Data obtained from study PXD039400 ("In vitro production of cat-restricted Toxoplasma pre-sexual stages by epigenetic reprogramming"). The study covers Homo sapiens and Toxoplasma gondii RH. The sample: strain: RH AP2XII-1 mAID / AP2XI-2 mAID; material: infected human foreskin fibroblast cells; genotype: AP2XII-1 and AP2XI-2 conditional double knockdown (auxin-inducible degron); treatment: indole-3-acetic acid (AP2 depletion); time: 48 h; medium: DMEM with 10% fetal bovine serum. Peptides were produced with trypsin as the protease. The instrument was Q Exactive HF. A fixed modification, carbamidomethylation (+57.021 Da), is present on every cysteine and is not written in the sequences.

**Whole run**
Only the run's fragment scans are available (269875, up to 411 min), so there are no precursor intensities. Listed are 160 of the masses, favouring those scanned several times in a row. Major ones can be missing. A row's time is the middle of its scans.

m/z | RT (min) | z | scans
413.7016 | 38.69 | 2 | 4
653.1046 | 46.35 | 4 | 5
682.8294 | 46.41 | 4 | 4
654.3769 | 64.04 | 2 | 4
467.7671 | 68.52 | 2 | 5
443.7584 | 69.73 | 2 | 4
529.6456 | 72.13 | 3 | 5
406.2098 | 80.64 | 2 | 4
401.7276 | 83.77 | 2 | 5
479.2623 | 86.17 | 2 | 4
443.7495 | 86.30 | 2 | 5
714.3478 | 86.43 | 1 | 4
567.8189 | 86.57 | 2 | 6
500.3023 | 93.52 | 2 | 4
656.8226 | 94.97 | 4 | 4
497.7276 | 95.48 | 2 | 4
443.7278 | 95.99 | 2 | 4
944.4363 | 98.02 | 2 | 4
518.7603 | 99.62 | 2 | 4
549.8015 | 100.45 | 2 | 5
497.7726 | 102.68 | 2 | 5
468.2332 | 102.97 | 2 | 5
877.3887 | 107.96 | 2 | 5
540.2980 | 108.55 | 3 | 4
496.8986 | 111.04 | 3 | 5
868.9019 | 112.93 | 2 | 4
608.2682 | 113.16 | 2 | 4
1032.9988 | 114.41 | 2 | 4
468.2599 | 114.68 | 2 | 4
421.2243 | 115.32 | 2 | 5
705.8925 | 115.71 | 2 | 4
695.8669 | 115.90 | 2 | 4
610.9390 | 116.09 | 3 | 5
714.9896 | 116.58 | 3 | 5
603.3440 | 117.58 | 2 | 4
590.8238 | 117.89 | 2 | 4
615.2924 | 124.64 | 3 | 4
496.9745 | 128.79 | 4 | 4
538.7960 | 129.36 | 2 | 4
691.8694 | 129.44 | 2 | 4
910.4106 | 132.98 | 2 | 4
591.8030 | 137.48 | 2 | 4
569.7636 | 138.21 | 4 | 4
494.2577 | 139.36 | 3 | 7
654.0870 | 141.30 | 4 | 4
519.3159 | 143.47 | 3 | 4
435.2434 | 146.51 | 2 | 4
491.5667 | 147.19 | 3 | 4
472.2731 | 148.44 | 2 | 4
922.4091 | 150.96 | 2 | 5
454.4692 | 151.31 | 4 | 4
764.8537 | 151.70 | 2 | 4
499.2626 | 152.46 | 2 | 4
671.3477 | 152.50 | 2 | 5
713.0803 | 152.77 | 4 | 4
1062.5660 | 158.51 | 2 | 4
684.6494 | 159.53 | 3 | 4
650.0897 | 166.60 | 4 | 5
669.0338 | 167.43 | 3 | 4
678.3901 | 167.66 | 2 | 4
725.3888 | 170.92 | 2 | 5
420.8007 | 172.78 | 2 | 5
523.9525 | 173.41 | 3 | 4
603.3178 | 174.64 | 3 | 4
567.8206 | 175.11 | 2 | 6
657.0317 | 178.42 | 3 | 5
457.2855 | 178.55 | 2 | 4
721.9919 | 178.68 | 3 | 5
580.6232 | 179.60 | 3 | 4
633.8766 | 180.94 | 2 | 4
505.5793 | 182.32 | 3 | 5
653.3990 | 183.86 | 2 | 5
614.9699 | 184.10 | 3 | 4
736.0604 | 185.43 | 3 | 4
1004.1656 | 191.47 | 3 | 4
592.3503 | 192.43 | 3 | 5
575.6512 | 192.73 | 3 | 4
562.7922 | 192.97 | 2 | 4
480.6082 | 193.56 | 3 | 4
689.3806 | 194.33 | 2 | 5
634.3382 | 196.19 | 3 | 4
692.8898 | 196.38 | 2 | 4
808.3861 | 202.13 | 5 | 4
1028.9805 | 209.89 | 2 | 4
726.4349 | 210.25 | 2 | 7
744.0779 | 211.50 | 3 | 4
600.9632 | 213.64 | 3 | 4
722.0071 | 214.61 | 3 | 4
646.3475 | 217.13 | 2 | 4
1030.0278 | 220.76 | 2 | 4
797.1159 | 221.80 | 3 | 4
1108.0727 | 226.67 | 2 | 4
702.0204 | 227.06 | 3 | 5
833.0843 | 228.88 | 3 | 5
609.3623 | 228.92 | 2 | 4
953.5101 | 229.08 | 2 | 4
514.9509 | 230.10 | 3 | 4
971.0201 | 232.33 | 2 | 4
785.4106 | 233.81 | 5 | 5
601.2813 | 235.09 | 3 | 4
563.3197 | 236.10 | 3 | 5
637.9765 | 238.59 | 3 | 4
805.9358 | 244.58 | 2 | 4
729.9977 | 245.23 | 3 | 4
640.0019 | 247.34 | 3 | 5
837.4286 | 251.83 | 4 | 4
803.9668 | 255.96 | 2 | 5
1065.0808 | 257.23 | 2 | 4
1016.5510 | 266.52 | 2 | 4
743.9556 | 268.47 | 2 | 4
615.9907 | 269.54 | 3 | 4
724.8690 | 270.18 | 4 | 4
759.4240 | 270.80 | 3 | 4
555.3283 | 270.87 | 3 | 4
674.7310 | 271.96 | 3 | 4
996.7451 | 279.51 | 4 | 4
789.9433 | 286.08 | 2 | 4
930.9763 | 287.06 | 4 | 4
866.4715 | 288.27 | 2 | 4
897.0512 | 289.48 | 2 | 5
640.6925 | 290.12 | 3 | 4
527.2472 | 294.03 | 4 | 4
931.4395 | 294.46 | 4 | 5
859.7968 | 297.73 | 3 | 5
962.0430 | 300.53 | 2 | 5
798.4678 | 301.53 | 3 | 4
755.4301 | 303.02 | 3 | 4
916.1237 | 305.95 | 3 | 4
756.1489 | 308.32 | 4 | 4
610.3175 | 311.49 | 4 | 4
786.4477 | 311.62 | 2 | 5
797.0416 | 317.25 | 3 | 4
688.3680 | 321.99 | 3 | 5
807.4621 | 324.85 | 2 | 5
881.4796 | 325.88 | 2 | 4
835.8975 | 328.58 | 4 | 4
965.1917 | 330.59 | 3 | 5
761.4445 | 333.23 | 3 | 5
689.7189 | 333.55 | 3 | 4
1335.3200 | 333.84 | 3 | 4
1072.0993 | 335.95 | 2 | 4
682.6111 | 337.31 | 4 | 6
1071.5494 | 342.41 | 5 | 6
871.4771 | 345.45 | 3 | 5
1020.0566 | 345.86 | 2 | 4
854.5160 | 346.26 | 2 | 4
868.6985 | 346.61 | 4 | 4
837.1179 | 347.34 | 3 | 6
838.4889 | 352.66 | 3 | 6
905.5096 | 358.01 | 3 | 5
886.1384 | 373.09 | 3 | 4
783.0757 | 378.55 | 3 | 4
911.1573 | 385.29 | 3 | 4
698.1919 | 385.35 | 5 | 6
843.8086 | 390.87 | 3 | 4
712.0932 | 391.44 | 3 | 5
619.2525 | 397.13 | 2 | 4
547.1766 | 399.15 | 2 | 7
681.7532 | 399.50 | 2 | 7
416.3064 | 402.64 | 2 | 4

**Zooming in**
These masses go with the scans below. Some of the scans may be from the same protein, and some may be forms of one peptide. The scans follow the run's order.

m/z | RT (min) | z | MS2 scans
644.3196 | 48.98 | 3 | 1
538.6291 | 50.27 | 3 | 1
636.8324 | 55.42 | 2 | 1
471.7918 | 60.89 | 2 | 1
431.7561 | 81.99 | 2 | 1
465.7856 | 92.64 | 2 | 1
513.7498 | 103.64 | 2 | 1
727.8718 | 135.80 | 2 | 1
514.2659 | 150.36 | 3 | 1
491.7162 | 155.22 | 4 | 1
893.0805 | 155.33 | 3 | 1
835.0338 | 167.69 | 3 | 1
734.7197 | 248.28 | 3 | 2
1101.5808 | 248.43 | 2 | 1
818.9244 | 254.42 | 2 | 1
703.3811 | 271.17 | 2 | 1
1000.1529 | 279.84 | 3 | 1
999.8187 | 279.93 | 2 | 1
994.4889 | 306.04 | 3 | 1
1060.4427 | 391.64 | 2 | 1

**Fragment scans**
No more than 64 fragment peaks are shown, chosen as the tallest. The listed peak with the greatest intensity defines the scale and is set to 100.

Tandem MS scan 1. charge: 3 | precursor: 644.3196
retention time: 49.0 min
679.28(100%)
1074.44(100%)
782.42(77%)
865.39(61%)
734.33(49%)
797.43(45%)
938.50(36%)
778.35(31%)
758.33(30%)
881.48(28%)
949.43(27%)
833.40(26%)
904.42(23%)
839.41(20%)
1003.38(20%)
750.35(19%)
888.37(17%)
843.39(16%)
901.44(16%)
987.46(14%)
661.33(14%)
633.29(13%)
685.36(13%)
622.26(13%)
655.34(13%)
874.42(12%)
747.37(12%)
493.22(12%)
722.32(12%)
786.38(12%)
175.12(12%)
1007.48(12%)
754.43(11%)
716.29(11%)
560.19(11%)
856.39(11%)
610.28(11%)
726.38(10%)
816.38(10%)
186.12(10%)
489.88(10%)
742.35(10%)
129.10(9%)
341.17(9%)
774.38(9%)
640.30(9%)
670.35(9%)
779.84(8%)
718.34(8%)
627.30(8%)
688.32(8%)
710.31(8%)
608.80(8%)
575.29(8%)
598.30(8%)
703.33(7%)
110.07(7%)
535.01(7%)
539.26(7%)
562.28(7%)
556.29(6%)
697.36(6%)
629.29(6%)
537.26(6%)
Peak assignments: y1+ at 175.12, y4+ at 493.22, y5+ at 622.26, b14++ at 655.34, y6+ at 679.28, a8+ at 754.43, y7+ at 778.35, b8+ at 782.42, y8+ at 865.39, b9+ at 881.48, b10+ at 938.50
Suggested sequence: LAARPGSEVGQSVGETGCR
Assignment confidence: 99%
Other candidates: none
Source protein: Uncharacterized protein (BN1205_070125, A0A0F7VDQ7, Toxoplasma gondii)

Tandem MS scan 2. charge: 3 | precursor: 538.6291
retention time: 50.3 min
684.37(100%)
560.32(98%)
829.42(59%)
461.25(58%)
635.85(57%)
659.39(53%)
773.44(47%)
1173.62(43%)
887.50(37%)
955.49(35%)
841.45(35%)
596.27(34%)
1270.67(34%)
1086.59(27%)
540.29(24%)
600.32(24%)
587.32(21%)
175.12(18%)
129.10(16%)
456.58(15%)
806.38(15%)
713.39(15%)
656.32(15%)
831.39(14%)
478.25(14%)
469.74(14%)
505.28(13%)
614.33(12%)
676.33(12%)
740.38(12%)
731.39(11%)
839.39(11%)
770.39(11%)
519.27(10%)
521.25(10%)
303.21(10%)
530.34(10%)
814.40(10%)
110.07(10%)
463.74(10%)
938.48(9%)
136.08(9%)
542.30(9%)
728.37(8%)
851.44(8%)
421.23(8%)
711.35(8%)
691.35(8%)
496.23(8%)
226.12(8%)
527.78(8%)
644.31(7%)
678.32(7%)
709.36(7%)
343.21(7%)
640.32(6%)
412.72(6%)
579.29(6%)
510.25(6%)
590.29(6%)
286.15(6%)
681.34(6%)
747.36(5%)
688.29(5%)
Peak assignments: y1+ at 175.12, y2-NH3+ at 286.15, b7-NH3++ at 412.72, b7++ at 421.23, y4+ at 461.25, b8-NH3++ at 469.74, b8++ at 478.25, b9-NH3++ at 519.27, b9++ at 527.78, y5-H2O+ at 542.30, y5+ at 560.32, b5+ at 600.32, y6+ at 659.39, b6+ at 713.39, y7+ at 773.44, b7+ at 841.45, b8-NH3+ at 938.48, b8+ at 955.49
Suggested sequence: GKREELQNVVSAQR
Assignment confidence: 99%
Other candidates: none
Source protein: 60S ribosomal protein L36 (BN1205_036110, B9PNQ2, Toxoplasma gondii)
Likely co-fragmented peptide: DKPPSAQDLEQVKR, 3+, precursor 537.62. Ions: y4+ at 530.34, b8+ at 839.39, y7+ at 887.50, y9+ at 1086.59, y10+ at 1173.62, y11+ at 1270.67

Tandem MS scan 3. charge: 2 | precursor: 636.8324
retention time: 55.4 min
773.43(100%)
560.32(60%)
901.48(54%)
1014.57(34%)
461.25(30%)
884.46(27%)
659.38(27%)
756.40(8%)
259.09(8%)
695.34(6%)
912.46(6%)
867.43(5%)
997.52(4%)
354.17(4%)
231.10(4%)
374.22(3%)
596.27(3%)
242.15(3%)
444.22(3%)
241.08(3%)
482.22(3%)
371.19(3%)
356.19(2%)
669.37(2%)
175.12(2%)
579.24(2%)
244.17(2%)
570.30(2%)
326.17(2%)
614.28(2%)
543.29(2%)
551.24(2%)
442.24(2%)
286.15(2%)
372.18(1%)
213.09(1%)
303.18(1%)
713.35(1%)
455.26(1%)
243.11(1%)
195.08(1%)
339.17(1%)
Compared with scan 2, the neutral mass is about 341.22 Da lighter. Recurring here: that scan's y1+, y4+, y5+, y6+ and y7+. Shifted by that mass: scan 2's b6+ to 372.18 (b3+ here), b8+ to 614.28 (b5+ here).
Peak assignments: y1+ at 175.12, a2+ at 231.10, b2-H2O+ at 241.08, internal LQ at 242.15, internal QN at 243.11, b2+ at 259.09, y2-NH3+ at 286.15, y2+ at 303.18, b3-H2O+ at 354.17, internal LQN at 356.19, internal ELQ at 371.19, b3+ at 372.18, y3+ at 374.22, y8-H2O++ at 442.24, y4-NH3+ at 444.22, internal LQNV at 455.26, y4+ at 461.25, b4-H2O+ at 482.22, y5-NH3+ at 543.29, y5+ at 560.32, b5-H2O+ at 596.27, b5+ at 614.28, y6+ at 659.38, b6-H2O+ at 695.34, b6+ at 713.35, y7-NH3+ at 756.40, y7+ at 773.43, y8-NH3+ at 884.46, y8+ at 901.48, y9+ at 1014.57
Suggested sequence: EELQNVVSAQR
Assignment confidence: 99%
Other candidates: none
Source protein: 60S ribosomal protein L36 (BN1205_036110, B9PNQ2, Toxoplasma gondii)

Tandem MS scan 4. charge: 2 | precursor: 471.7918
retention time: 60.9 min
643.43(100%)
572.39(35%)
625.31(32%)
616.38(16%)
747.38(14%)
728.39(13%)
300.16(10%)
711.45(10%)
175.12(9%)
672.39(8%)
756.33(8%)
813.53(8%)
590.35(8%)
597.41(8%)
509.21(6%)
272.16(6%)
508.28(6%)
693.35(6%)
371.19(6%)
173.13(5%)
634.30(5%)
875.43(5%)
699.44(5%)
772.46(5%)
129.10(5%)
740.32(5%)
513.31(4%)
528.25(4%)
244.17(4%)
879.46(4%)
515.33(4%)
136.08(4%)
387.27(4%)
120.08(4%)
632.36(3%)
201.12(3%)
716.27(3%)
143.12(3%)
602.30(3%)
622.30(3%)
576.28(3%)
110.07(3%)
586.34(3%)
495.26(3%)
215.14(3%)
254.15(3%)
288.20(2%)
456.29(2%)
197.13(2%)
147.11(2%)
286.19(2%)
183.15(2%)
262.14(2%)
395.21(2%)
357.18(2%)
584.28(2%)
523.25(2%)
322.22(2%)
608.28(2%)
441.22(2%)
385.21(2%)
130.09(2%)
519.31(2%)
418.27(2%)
Peak assignments: y1+ at 175.12, a3+ at 272.16, y2-NH3+ at 286.19, b3+ at 300.16, y6++ at 322.22, b4+ at 371.19, y4-NH3+ at 456.29, y5+ at 572.39, y6+ at 643.43, y8+ at 813.53
Suggested sequence: [+42.0106]-SGIAVGLKR
Assignment confidence: 95%
Other candidates: none
Source protein: 60S ribosomal protein L36 (BN1205_036110, B9PNQ2, Toxoplasma gondii)

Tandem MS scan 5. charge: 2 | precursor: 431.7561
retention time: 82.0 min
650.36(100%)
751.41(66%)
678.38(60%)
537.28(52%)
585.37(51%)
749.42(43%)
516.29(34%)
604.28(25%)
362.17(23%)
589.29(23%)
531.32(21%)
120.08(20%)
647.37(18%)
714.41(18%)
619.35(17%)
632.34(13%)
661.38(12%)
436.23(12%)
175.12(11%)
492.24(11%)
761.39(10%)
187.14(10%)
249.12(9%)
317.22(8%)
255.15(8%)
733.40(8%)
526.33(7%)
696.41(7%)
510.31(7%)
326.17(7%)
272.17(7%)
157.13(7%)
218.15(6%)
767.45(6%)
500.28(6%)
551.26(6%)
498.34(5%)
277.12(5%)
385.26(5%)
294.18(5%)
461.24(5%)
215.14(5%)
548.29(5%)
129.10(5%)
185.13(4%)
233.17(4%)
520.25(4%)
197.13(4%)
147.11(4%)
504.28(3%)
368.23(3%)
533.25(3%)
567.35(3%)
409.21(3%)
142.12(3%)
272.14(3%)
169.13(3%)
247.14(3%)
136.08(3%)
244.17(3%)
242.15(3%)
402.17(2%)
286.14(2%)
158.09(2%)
Peak assignments: immonium F at 120.08, y1-H2O+ at 129.10, y1+ at 147.11, a2+ at 157.13, b2+ at 185.13, y2+ at 218.15, internal DVA at 286.14, y3+ at 317.22, internal FVD at 362.17, internal FVDV at 461.24, y5+ at 531.32, y6+ at 678.38, y7+ at 749.42
Suggested sequence: LAFVDVAK
Assignment confidence: 99%
Other candidates: none
Source protein: Glycerol-3-phosphate dehydrogenase (BN1205_049240, B9QNV3, Toxoplasma gondii)
Likely co-fragmented peptide: LTLTFNR, 2+, precursor 432.75. Ions: y1+ at 175.12, b2+ at 215.14, y3+ at 436.23, y4+ at 537.28, y5+ at 650.36, y6+ at 751.41

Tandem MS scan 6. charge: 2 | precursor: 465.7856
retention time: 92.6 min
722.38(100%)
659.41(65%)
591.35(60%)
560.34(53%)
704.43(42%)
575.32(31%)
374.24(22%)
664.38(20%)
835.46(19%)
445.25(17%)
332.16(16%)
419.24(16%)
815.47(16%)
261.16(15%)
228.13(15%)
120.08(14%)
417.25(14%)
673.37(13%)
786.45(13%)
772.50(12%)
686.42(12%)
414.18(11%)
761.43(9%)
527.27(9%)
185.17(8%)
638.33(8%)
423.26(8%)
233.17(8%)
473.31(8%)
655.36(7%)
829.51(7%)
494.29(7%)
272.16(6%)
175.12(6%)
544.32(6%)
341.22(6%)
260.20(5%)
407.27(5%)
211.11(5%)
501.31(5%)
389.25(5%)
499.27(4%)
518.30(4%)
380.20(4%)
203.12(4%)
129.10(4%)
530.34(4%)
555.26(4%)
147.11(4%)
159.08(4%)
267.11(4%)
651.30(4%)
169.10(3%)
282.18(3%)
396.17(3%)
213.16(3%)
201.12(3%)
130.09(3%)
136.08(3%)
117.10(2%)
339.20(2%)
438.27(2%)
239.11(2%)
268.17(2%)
Peak assignments: y1-H2O+ at 129.10, y1-NH3+ at 130.09, y1+ at 147.11, b2+ at 159.08, internal LGG at 228.13, y3+ at 261.16, b3+ at 272.16, y4+ at 374.24, y5+ at 473.31, y6+ at 560.34, y7+ at 659.41, y8+ at 772.50, y9+ at 829.51
Suggested sequence: TGLVSVLGGK
Assignment confidence: 99%
Other candidates: none
Source protein: Glycerol-3-phosphate dehydrogenase (BN1205_049240, B9QNV3, Toxoplasma gondii)

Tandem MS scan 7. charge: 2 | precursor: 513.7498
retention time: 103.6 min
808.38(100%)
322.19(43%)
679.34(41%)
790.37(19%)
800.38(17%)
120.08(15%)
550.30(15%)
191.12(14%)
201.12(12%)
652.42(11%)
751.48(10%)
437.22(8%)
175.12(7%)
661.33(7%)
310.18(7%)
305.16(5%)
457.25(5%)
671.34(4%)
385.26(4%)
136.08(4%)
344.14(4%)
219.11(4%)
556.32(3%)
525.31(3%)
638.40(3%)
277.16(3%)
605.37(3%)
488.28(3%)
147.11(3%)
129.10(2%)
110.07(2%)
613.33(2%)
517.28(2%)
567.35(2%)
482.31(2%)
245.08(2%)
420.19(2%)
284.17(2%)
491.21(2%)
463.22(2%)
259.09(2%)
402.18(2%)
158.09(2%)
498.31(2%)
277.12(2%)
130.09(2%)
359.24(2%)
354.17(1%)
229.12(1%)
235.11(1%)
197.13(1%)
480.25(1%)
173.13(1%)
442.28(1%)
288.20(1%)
Peak assignments: immonium F at 120.08, y1-NH3+ at 158.09, y1+ at 175.12, a2+ at 191.12, internal LD-CO at 201.12, b2+ at 219.11, internal LD at 229.12, internal EE at 259.09, internal FE at 277.12, y2-NH3+ at 305.16, y2+ at 322.19, y3-NH3+ at 420.19, y3+ at 437.22, y4+ at 550.30, y5-H2O+ at 661.33, y5+ at 679.34, y6-H2O+ at 790.37, y6+ at 808.38
Suggested sequence: AFEELDFR
Assignment confidence: 99%
Other candidates: none
Source protein: Glycerol-3-phosphate dehydrogenase (BN1205_049240, B9QNV3, Toxoplasma gondii)

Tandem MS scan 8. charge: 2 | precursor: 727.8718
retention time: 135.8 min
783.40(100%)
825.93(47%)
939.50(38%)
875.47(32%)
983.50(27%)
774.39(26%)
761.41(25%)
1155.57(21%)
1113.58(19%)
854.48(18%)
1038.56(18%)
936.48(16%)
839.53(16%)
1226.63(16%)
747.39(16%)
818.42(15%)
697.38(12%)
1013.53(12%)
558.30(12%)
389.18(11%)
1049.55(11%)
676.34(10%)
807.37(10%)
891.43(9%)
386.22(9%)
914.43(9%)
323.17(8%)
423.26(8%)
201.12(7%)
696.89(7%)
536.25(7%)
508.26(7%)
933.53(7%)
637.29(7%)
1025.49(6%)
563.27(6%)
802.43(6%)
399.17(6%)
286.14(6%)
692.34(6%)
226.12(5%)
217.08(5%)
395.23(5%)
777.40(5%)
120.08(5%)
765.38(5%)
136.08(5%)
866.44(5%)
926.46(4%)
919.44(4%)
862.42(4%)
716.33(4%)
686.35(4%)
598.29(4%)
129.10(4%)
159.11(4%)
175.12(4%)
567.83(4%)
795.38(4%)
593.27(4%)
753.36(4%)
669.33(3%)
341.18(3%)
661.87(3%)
Peak assignments: immonium F at 120.08, y1-H2O+ at 129.10, immonium Y at 136.08, a2+ at 201.12, b3+ at 286.14, internal PQY at 389.18, y3+ at 395.23, b4-H2O+ at 399.17, internal PQYF at 536.25, y4+ at 558.30, y5-NH3+ at 669.33, y5+ at 686.35, y6+ at 783.40, y8+ at 939.50, y9+ at 1038.56, y11+ at 1226.63
Suggested sequence: EVGMVGVPQYFTK
Assignment confidence: 99%
Other candidates: none
Source protein: Putative transmembrane protein (BN1205_044060, B9Q057, Toxoplasma gondii)

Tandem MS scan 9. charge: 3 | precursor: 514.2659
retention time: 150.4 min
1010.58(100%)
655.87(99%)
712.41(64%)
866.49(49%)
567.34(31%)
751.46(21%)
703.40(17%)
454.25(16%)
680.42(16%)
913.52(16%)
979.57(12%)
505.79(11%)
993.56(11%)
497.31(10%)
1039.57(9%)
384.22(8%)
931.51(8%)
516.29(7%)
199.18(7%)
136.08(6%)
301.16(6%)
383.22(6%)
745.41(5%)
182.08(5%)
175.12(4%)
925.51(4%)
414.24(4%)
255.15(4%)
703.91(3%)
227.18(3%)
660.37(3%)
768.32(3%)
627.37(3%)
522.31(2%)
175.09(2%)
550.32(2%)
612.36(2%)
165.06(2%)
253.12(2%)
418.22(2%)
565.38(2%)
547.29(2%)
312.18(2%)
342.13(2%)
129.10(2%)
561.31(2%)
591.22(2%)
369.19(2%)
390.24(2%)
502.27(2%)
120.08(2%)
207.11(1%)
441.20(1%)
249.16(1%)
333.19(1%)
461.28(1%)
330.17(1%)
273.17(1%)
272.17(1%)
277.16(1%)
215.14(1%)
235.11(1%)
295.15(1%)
Peak assignments: a2+ at 175.09, y1+ at 175.12, y2-NH3+ at 295.15, y2+ at 312.18, internal TLD at 330.17, y3+ at 383.22, y4+ at 454.25, y5-NH3+ at 550.32, y5+ at 567.34, y6+ at 680.42, y7+ at 751.46, y8+ at 866.49, y9+ at 979.57
Suggested sequence: MAEETLDALLAAHR
Assignment confidence: 99%
Other candidates: none
Source protein: Glycerol-3-phosphate dehydrogenase (BN1205_049240, B9QNV3, Toxoplasma gondii)

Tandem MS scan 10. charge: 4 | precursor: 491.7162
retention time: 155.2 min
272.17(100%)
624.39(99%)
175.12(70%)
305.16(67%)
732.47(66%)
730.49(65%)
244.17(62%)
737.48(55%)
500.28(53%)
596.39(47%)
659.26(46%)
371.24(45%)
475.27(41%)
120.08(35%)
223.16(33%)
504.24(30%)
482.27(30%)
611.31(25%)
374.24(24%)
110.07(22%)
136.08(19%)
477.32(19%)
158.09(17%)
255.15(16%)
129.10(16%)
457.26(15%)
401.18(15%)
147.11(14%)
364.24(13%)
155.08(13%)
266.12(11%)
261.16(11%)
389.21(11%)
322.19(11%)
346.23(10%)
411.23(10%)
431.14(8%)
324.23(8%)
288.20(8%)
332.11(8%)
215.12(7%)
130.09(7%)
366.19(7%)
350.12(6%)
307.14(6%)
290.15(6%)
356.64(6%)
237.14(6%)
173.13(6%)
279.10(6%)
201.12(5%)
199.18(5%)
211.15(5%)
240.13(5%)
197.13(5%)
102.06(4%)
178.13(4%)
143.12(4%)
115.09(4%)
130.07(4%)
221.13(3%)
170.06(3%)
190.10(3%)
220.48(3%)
Peak assignments: none made
Suggested sequence: no reliable match

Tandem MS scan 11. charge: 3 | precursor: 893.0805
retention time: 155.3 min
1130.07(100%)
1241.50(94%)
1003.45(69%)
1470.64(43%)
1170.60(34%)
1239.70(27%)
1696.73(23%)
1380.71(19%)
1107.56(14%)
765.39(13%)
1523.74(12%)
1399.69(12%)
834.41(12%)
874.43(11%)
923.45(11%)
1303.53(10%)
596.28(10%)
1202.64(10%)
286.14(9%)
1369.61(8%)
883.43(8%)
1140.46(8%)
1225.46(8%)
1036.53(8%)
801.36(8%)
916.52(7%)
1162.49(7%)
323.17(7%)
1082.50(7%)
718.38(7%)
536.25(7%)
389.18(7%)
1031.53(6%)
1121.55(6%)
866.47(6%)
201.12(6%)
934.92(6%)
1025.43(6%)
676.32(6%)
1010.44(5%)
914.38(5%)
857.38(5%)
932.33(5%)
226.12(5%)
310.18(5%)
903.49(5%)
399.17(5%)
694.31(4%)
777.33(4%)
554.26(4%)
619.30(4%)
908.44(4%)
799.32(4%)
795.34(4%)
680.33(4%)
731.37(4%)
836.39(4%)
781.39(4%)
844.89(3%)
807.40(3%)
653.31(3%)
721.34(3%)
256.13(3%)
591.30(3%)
Peak assignments: a2+ at 201.12, b3+ at 286.14, y2+ at 310.18, internal PQY at 389.18, b4-H2O+ at 399.17, internal PQYF at 536.25, internal PQYFTK at 765.39, y6+ at 799.32, y16++ at 1003.45, y10+ at 1241.50, y11+ at 1369.61, y12+ at 1470.64
Suggested sequence: EVGMVGVPQYFTKPTEDNMEDYK
Assignment confidence: 90%
Other candidates: none
Source protein: Putative transmembrane protein (BN1205_044060, B9Q057, Toxoplasma gondii)

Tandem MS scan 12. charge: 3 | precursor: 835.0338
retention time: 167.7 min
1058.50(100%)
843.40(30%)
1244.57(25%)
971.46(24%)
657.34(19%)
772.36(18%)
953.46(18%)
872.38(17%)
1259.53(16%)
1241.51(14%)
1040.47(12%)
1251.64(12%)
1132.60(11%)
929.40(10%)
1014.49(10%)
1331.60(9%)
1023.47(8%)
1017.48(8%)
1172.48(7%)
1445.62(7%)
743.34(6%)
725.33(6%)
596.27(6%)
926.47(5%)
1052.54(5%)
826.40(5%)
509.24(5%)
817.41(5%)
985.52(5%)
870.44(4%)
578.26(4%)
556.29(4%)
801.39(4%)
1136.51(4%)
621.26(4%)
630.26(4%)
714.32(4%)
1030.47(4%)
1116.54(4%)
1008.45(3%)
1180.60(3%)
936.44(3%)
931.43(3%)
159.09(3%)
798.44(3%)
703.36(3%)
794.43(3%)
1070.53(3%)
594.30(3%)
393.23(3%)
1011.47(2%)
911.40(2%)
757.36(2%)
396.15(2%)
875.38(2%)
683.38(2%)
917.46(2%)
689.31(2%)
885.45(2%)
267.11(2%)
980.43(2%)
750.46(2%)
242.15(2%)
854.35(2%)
Peak assignments: immonium W at 159.09, b2+ at 267.11, y3+ at 393.23, b3+ at 396.15, b4+ at 509.24, y4+ at 556.29, b5-H2O+ at 578.26, b5+ at 596.27, b11-H2O++ at 621.26, b11++ at 630.26, y5+ at 657.34, y12-H2O++ at 714.32, b6-H2O+ at 725.33, b6+ at 743.34, y6+ at 772.36, y7+ at 843.40, b7+ at 872.38, b8-H2O+ at 911.40, b8+ at 929.40, y8+ at 971.46, y9+ at 1058.50, b10+ at 1172.48, b11-H2O+ at 1241.51, y10+ at 1244.57, b11+ at 1259.53, y11+ at 1331.60
Suggested sequence: HEELSFEGENSWSQADTYFAR
Assignment confidence: 99%
Other candidates: none
Source protein: Putative transmembrane protein (BN1205_044060, B9Q057, Toxoplasma gondii)

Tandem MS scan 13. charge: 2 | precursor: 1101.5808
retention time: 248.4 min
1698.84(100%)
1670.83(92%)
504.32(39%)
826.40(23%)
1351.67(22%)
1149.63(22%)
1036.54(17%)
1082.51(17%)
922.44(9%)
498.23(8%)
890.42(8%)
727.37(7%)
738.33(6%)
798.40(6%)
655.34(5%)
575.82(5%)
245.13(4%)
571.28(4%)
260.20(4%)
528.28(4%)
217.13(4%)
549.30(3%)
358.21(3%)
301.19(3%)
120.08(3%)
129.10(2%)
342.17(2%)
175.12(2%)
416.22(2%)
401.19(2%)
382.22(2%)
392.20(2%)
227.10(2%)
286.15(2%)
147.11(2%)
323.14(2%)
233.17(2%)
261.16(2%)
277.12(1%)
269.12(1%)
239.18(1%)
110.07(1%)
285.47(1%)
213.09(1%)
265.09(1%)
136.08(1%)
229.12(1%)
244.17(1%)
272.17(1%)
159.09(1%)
Peak assignments: immonium F at 120.08, y1-H2O+ at 129.10, y1+ at 147.11, internal PD at 213.09, internal FP-CO at 217.13, internal DL at 229.12, internal FL-CO at 233.17, internal FP at 245.13, y2+ at 260.20, internal FL at 261.16, b2-NH3+ at 269.12, b2+ at 286.15, internal PFL at 358.21, internal FPF at 392.20, b4+ at 498.23, y4+ at 504.32, b7+ at 826.40, b9+ at 1036.54, b10+ at 1149.63, a15+ at 1670.83, b15+ at 1698.84
Suggested sequence: ERPDLSQPLISDEAFPFLK
Assignment confidence: 99%
Other candidates: none
Source protein: Glycerol-3-phosphate dehydrogenase (BN1205_049240, B9QNV3, Toxoplasma gondii)

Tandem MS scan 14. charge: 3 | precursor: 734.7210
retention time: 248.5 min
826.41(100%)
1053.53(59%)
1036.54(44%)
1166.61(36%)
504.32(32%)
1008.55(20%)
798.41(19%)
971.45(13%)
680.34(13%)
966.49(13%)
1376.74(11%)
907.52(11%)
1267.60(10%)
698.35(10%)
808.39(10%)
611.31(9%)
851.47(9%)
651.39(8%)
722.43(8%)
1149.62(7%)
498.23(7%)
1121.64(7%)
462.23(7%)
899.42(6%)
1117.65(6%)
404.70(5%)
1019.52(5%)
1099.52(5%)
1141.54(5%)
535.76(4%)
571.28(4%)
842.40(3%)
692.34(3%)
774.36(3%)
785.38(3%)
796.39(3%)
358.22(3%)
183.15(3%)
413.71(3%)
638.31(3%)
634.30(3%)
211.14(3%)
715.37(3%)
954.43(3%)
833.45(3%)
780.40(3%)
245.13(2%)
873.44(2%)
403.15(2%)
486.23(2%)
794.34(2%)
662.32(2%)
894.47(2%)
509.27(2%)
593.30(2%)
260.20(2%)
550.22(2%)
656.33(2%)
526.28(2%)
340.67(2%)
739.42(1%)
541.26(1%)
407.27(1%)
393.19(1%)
The same neutral mass as scan 13, in a different charge state and at about the same time. Recurring here: scan 13's b4+, b7+, b9+, b10+, y2+ and y4+.
Peak assignments: internal PL-CO at 183.15, internal PL at 211.14, internal FP at 245.13, y2+ at 260.20, b6-H2O++ at 340.67, internal PFL at 358.22, internal SDEA at 403.15, b7-H2O++ at 404.70, y3+ at 407.27, b7++ at 413.71, b8++ at 462.23, b4+ at 498.23, y4+ at 504.32, internal PDLSQ at 541.26, b5-H2O+ at 593.30, b5+ at 611.31, y5+ at 651.39, b6-H2O+ at 680.34, b6+ at 698.35, y6+ at 722.43, a7+ at 798.41, b7-H2O+ at 808.39, b7+ at 826.41, y7-H2O+ at 833.45, y7+ at 851.47, y8+ at 966.49, a9+ at 1008.55, b9-NH3+ at 1019.52, b9+ at 1036.54, y9+ at 1053.53, a10+ at 1121.64, b10+ at 1149.62, y10+ at 1166.61, y12+ at 1376.74
Suggested sequence: ERPDLSQPLISDEAFPFLK
Assignment confidence: 99%
Other candidates: none
Source protein: Glycerol-3-phosphate dehydrogenase (BN1205_049240, B9QNV3, Toxoplasma gondii)

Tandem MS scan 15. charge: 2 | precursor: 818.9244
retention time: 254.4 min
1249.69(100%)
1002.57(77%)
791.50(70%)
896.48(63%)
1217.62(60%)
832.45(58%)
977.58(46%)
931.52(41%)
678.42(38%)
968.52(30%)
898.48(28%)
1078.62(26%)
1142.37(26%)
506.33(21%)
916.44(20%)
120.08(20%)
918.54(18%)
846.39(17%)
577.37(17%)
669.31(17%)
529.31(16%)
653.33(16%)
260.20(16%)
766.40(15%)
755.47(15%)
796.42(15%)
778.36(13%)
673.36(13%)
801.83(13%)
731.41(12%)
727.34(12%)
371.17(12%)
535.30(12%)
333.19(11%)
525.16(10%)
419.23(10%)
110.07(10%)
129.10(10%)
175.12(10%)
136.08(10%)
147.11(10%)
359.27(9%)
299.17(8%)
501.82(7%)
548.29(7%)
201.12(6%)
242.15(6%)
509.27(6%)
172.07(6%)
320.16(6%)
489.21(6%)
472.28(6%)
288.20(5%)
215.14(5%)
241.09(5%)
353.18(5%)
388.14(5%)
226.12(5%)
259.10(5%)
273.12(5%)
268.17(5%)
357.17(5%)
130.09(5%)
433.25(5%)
Peak assignments: immonium F at 120.08, y1-H2O+ at 129.10, y1-NH3+ at 130.09, y1+ at 147.11, b2+ at 172.07, b3-H2O+ at 241.09, b3+ at 259.10, y2+ at 260.20, internal GNT at 273.12, internal TAF at 320.16, y3+ at 359.27, b4+ at 388.14, internal TAFV at 419.23, internal LTAF at 433.25, y4+ at 506.33, y5+ at 577.37, y6+ at 678.42, y7+ at 791.50, y8+ at 977.58, y11+ at 1249.69
Suggested sequence: GNSEGNTWLTAFVLK
Assignment confidence: 99%
Other candidates: none
Source protein: Alpha-2-macroglobulin (A2M, Q7SIH1, Bos taurus), a common contaminant

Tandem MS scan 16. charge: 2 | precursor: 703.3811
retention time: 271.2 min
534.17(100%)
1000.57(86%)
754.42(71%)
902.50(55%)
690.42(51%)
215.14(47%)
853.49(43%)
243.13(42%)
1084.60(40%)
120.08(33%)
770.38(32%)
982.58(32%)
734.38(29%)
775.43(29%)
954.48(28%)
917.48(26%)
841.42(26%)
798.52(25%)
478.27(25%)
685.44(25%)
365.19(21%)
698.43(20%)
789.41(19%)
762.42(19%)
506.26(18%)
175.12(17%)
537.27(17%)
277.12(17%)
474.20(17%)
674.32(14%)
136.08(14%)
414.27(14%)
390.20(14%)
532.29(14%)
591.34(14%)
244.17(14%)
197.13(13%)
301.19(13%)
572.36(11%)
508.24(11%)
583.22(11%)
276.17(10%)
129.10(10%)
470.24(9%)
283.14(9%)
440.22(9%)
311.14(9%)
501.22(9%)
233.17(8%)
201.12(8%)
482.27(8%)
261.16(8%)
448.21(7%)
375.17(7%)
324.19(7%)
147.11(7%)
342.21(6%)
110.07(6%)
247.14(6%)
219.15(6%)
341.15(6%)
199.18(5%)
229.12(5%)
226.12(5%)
Peak assignments: immonium F at 120.08, y1-H2O+ at 129.10, immonium Y at 136.08, y1+ at 147.11, y2-NH3+ at 201.12, a2+ at 215.14, b2+ at 243.13, y3-CH4SO+ at 301.19, b3-H2O+ at 324.19, b3+ at 342.21, y3+ at 365.19, y4-CH4SO+ at 414.27, internal YYL at 440.22, internal FYY at 474.20, y4+ at 478.27, internal YLIM[+15.9949] at 537.27, y5+ at 591.34, y6-CH4SO+ at 690.42, y6+ at 754.42, y7-CH4SO+ at 853.49, y7+ at 917.48
Suggested sequence: ELVFYYLIM[+15.9949]AK
Assignment confidence: 90%
Other candidates: none
Source protein: Alpha-2-macroglobulin (A2M, Q7SIH1, Bos taurus), a common contaminant

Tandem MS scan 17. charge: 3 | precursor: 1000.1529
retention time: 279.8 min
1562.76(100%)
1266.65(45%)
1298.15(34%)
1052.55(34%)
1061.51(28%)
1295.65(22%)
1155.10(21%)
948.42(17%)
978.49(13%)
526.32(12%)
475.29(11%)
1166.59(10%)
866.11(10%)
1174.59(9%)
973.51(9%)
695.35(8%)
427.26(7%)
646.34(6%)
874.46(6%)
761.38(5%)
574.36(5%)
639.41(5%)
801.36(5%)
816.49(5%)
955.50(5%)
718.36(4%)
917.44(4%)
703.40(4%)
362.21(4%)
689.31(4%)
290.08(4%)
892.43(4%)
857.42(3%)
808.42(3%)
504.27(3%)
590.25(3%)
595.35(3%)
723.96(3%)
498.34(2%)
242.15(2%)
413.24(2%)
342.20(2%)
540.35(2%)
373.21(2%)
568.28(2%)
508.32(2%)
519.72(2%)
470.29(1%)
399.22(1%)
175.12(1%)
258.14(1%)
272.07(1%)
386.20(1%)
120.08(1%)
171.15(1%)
Peak assignments: immonium F at 120.08, y1+ at 175.12, b2-H2O+ at 272.07, b2+ at 290.08, internal LEV at 342.20, y6+ at 695.35, y7+ at 808.42, y8+ at 955.50, y9+ at 1052.55, y10+ at 1166.59, y11+ at 1295.65, y23++ at 1298.15
Suggested sequence: ECIPASGM[+15.9949]LEVELEKENPFLSFSQAR via the M+1 peak
Assignment confidence: 90%
Other candidates: none
Source protein: Glycerol-3-phosphate dehydrogenase (BN1205_049240, B9QNV3, Toxoplasma gondii)

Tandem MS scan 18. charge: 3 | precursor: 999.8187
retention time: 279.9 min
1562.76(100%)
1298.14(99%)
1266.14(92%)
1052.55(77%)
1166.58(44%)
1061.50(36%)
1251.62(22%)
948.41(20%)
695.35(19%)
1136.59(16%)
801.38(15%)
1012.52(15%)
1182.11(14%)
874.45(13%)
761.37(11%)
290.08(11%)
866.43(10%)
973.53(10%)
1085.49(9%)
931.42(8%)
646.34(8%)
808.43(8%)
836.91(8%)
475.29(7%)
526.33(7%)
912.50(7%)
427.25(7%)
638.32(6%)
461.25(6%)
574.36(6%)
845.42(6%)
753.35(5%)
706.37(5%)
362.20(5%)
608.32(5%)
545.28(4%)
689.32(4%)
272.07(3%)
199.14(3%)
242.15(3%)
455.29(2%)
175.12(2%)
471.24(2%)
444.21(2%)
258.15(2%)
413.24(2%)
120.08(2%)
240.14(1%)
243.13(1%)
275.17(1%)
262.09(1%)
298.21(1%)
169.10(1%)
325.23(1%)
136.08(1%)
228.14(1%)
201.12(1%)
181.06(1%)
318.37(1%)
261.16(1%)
Peak assignments: immonium F at 120.08, y1+ at 175.12, a2+ at 262.09, b2-H2O+ at 272.07, b2+ at 290.08, y4+ at 461.25, y5+ at 608.32, y6+ at 695.35, y7+ at 808.43, y9+ at 1052.55, y23-CH4SO++ at 1266.14, y23++ at 1298.14
Suggested sequence: ECIPASGM[+15.9949]LEVELEKENPFLSFSQAR
Assignment confidence: 90%
Other candidates: none
Source protein: Glycerol-3-phosphate dehydrogenase (BN1205_049240, B9QNV3, Toxoplasma gondii)

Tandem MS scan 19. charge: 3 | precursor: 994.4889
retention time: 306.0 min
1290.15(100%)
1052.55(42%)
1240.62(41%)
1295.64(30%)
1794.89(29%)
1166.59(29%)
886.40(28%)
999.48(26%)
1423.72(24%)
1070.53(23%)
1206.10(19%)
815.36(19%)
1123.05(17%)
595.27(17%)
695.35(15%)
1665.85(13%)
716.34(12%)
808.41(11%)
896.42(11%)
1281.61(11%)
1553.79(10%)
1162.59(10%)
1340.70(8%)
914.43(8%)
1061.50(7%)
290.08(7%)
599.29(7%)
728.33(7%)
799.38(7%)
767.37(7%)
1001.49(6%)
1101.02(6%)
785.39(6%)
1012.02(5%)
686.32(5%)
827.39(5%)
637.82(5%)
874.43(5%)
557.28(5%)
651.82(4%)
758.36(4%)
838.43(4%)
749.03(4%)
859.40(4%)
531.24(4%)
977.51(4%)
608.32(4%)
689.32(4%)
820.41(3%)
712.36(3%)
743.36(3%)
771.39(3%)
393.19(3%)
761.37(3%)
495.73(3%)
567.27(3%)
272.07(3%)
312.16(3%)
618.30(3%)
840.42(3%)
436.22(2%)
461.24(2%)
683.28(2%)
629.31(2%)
Relative to scan 18, this peptide measures about 15.99 Da lighter. The peaks in common include that scan's b2+, y4+, y5+, y6+ and y9+. Moved by the same mass, divided by the ion's charge: that scan's y23++ to 1290.15.
Peak assignments: b2-H2O+ at 272.07, b2+ at 290.08, y4+ at 461.24, internal PASGML at 557.28, y5+ at 608.32, y6+ at 695.35, y12++ at 712.36, y17++ at 1012.02, y9+ at 1052.55, y20++ at 1162.59, y10+ at 1166.59, y21++ at 1206.10, y23-NH3++ at 1281.61, y23++ at 1290.15, y11+ at 1295.64, y12+ at 1423.72, y14+ at 1665.85, y15+ at 1794.89
Suggested sequence: ECIPASGMLEVELEKENPFLSFSQAR
Assignment confidence: 99%
Other candidates: none
Source protein: Glycerol-3-phosphate dehydrogenase (BN1205_049240, B9QNV3, Toxoplasma gondii)

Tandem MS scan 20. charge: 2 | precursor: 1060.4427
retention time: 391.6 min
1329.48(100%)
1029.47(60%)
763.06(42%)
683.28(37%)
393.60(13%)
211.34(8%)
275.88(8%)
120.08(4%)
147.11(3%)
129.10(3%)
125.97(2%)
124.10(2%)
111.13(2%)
Peak assignments: immonium F at 120.08, y1-H2O+ at 129.10, y1+ at 147.11, b11+ at 1329.48
Suggested sequence: KDEMDDDTMFTTLGEEDK
Assignment confidence: 60%
Other candidates: other 40%
Source protein: HEAT repeat-containing protein 5B (HEATR5B, Q9P2D3, Homo sapiens), if the peptide is right

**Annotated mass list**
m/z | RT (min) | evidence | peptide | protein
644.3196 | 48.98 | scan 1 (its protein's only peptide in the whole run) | LAARPGSEVGQSVGETGCR | Uncharacterized protein (A0A0F7VDQ7) (rests on one peptide)
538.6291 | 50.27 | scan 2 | GKREELQNVVSAQR | 60S ribosomal protein L36 (B9PNQ2)
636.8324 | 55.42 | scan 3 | EELQNVVSAQR | 60S ribosomal protein L36 (B9PNQ2)
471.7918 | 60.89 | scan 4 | [+42.0106]-SGIAVGLKR | 60S ribosomal protein L36 (B9PNQ2)
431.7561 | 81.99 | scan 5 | LAFVDVAK | Glycerol-3-phosphate dehydrogenase (B9QNV3)
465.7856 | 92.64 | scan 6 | TGLVSVLGGK | Glycerol-3-phosphate dehydrogenase (B9QNV3)
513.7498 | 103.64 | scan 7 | AFEELDFR | Glycerol-3-phosphate dehydrogenase (B9QNV3)
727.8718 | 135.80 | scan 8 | EVGMVGVPQYFTK | Putative transmembrane protein (B9Q057)
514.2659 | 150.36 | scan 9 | MAEETLDALLAAHR | Glycerol-3-phosphate dehydrogenase (B9QNV3)
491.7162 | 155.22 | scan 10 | unlabelled | -
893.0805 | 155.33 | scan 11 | EVGMVGVPQYFTKPTEDNMEDYK | Putative transmembrane protein (B9Q057)
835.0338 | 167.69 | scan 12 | HEELSFEGENSWSQADTYFAR | Putative transmembrane protein (B9Q057)
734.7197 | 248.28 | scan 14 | ERPDLSQPLISDEAFPFLK | Glycerol-3-phosphate dehydrogenase (B9QNV3)
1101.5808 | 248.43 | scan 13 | ERPDLSQPLISDEAFPFLK | Glycerol-3-phosphate dehydrogenase (B9QNV3)
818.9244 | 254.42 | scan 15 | GNSEGNTWLTAFVLK | A2M of Bos taurus, a contaminant
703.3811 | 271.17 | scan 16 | ELVFYYLIM[+15.9949]AK | A2M of Bos taurus, a contaminant
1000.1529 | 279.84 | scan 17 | ECIPASGM[+15.9949]LEVELEKENPFLSFSQAR via the M+1 peak | Glycerol-3-phosphate dehydrogenase (B9QNV3)
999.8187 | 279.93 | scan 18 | ECIPASGM[+15.9949]LEVELEKENPFLSFSQAR | Glycerol-3-phosphate dehydrogenase (B9QNV3)
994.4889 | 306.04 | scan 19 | ECIPASGMLEVELEKENPFLSFSQAR | Glycerol-3-phosphate dehydrogenase (B9QNV3)
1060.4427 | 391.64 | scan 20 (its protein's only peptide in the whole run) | KDEMDDDTMFTTLGEEDK (uncertain) | HEATR5B, if the peptide is right (rests on one peptide)

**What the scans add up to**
- Scans 2, 3 and 4: 3 peptides of 60S ribosomal protein L36 (BN1205_036110, B9PNQ2, Toxoplasma gondii). These scans cover residues 2-10 and 85-98 of its 101 residues.
- Scans 5, 6, 7, 9, 13, 14, 17, 18 and 19: 6 peptides of Glycerol-3-phosphate dehydrogenase (BN1205_049240, B9QNV3, Toxoplasma gondii). These scans cover residues 127-134, 453-462, 469-482, 512-537, 556-574 and 599-606 of its 653 residues.
- Scans 8, 11 and 12: 3 peptides of Putative transmembrane protein (BN1205_044060, B9Q057, Toxoplasma gondii). These scans cover residues 121-141 and 265-287 of its 331 residues.
- Scans 15 and 16: 2 peptides of Alpha-2-macroglobulin (A2M, Q7SIH1, Bos taurus), a common contaminant. These scans cover residues 492-502 and 1070-1084 of its 1510 residues.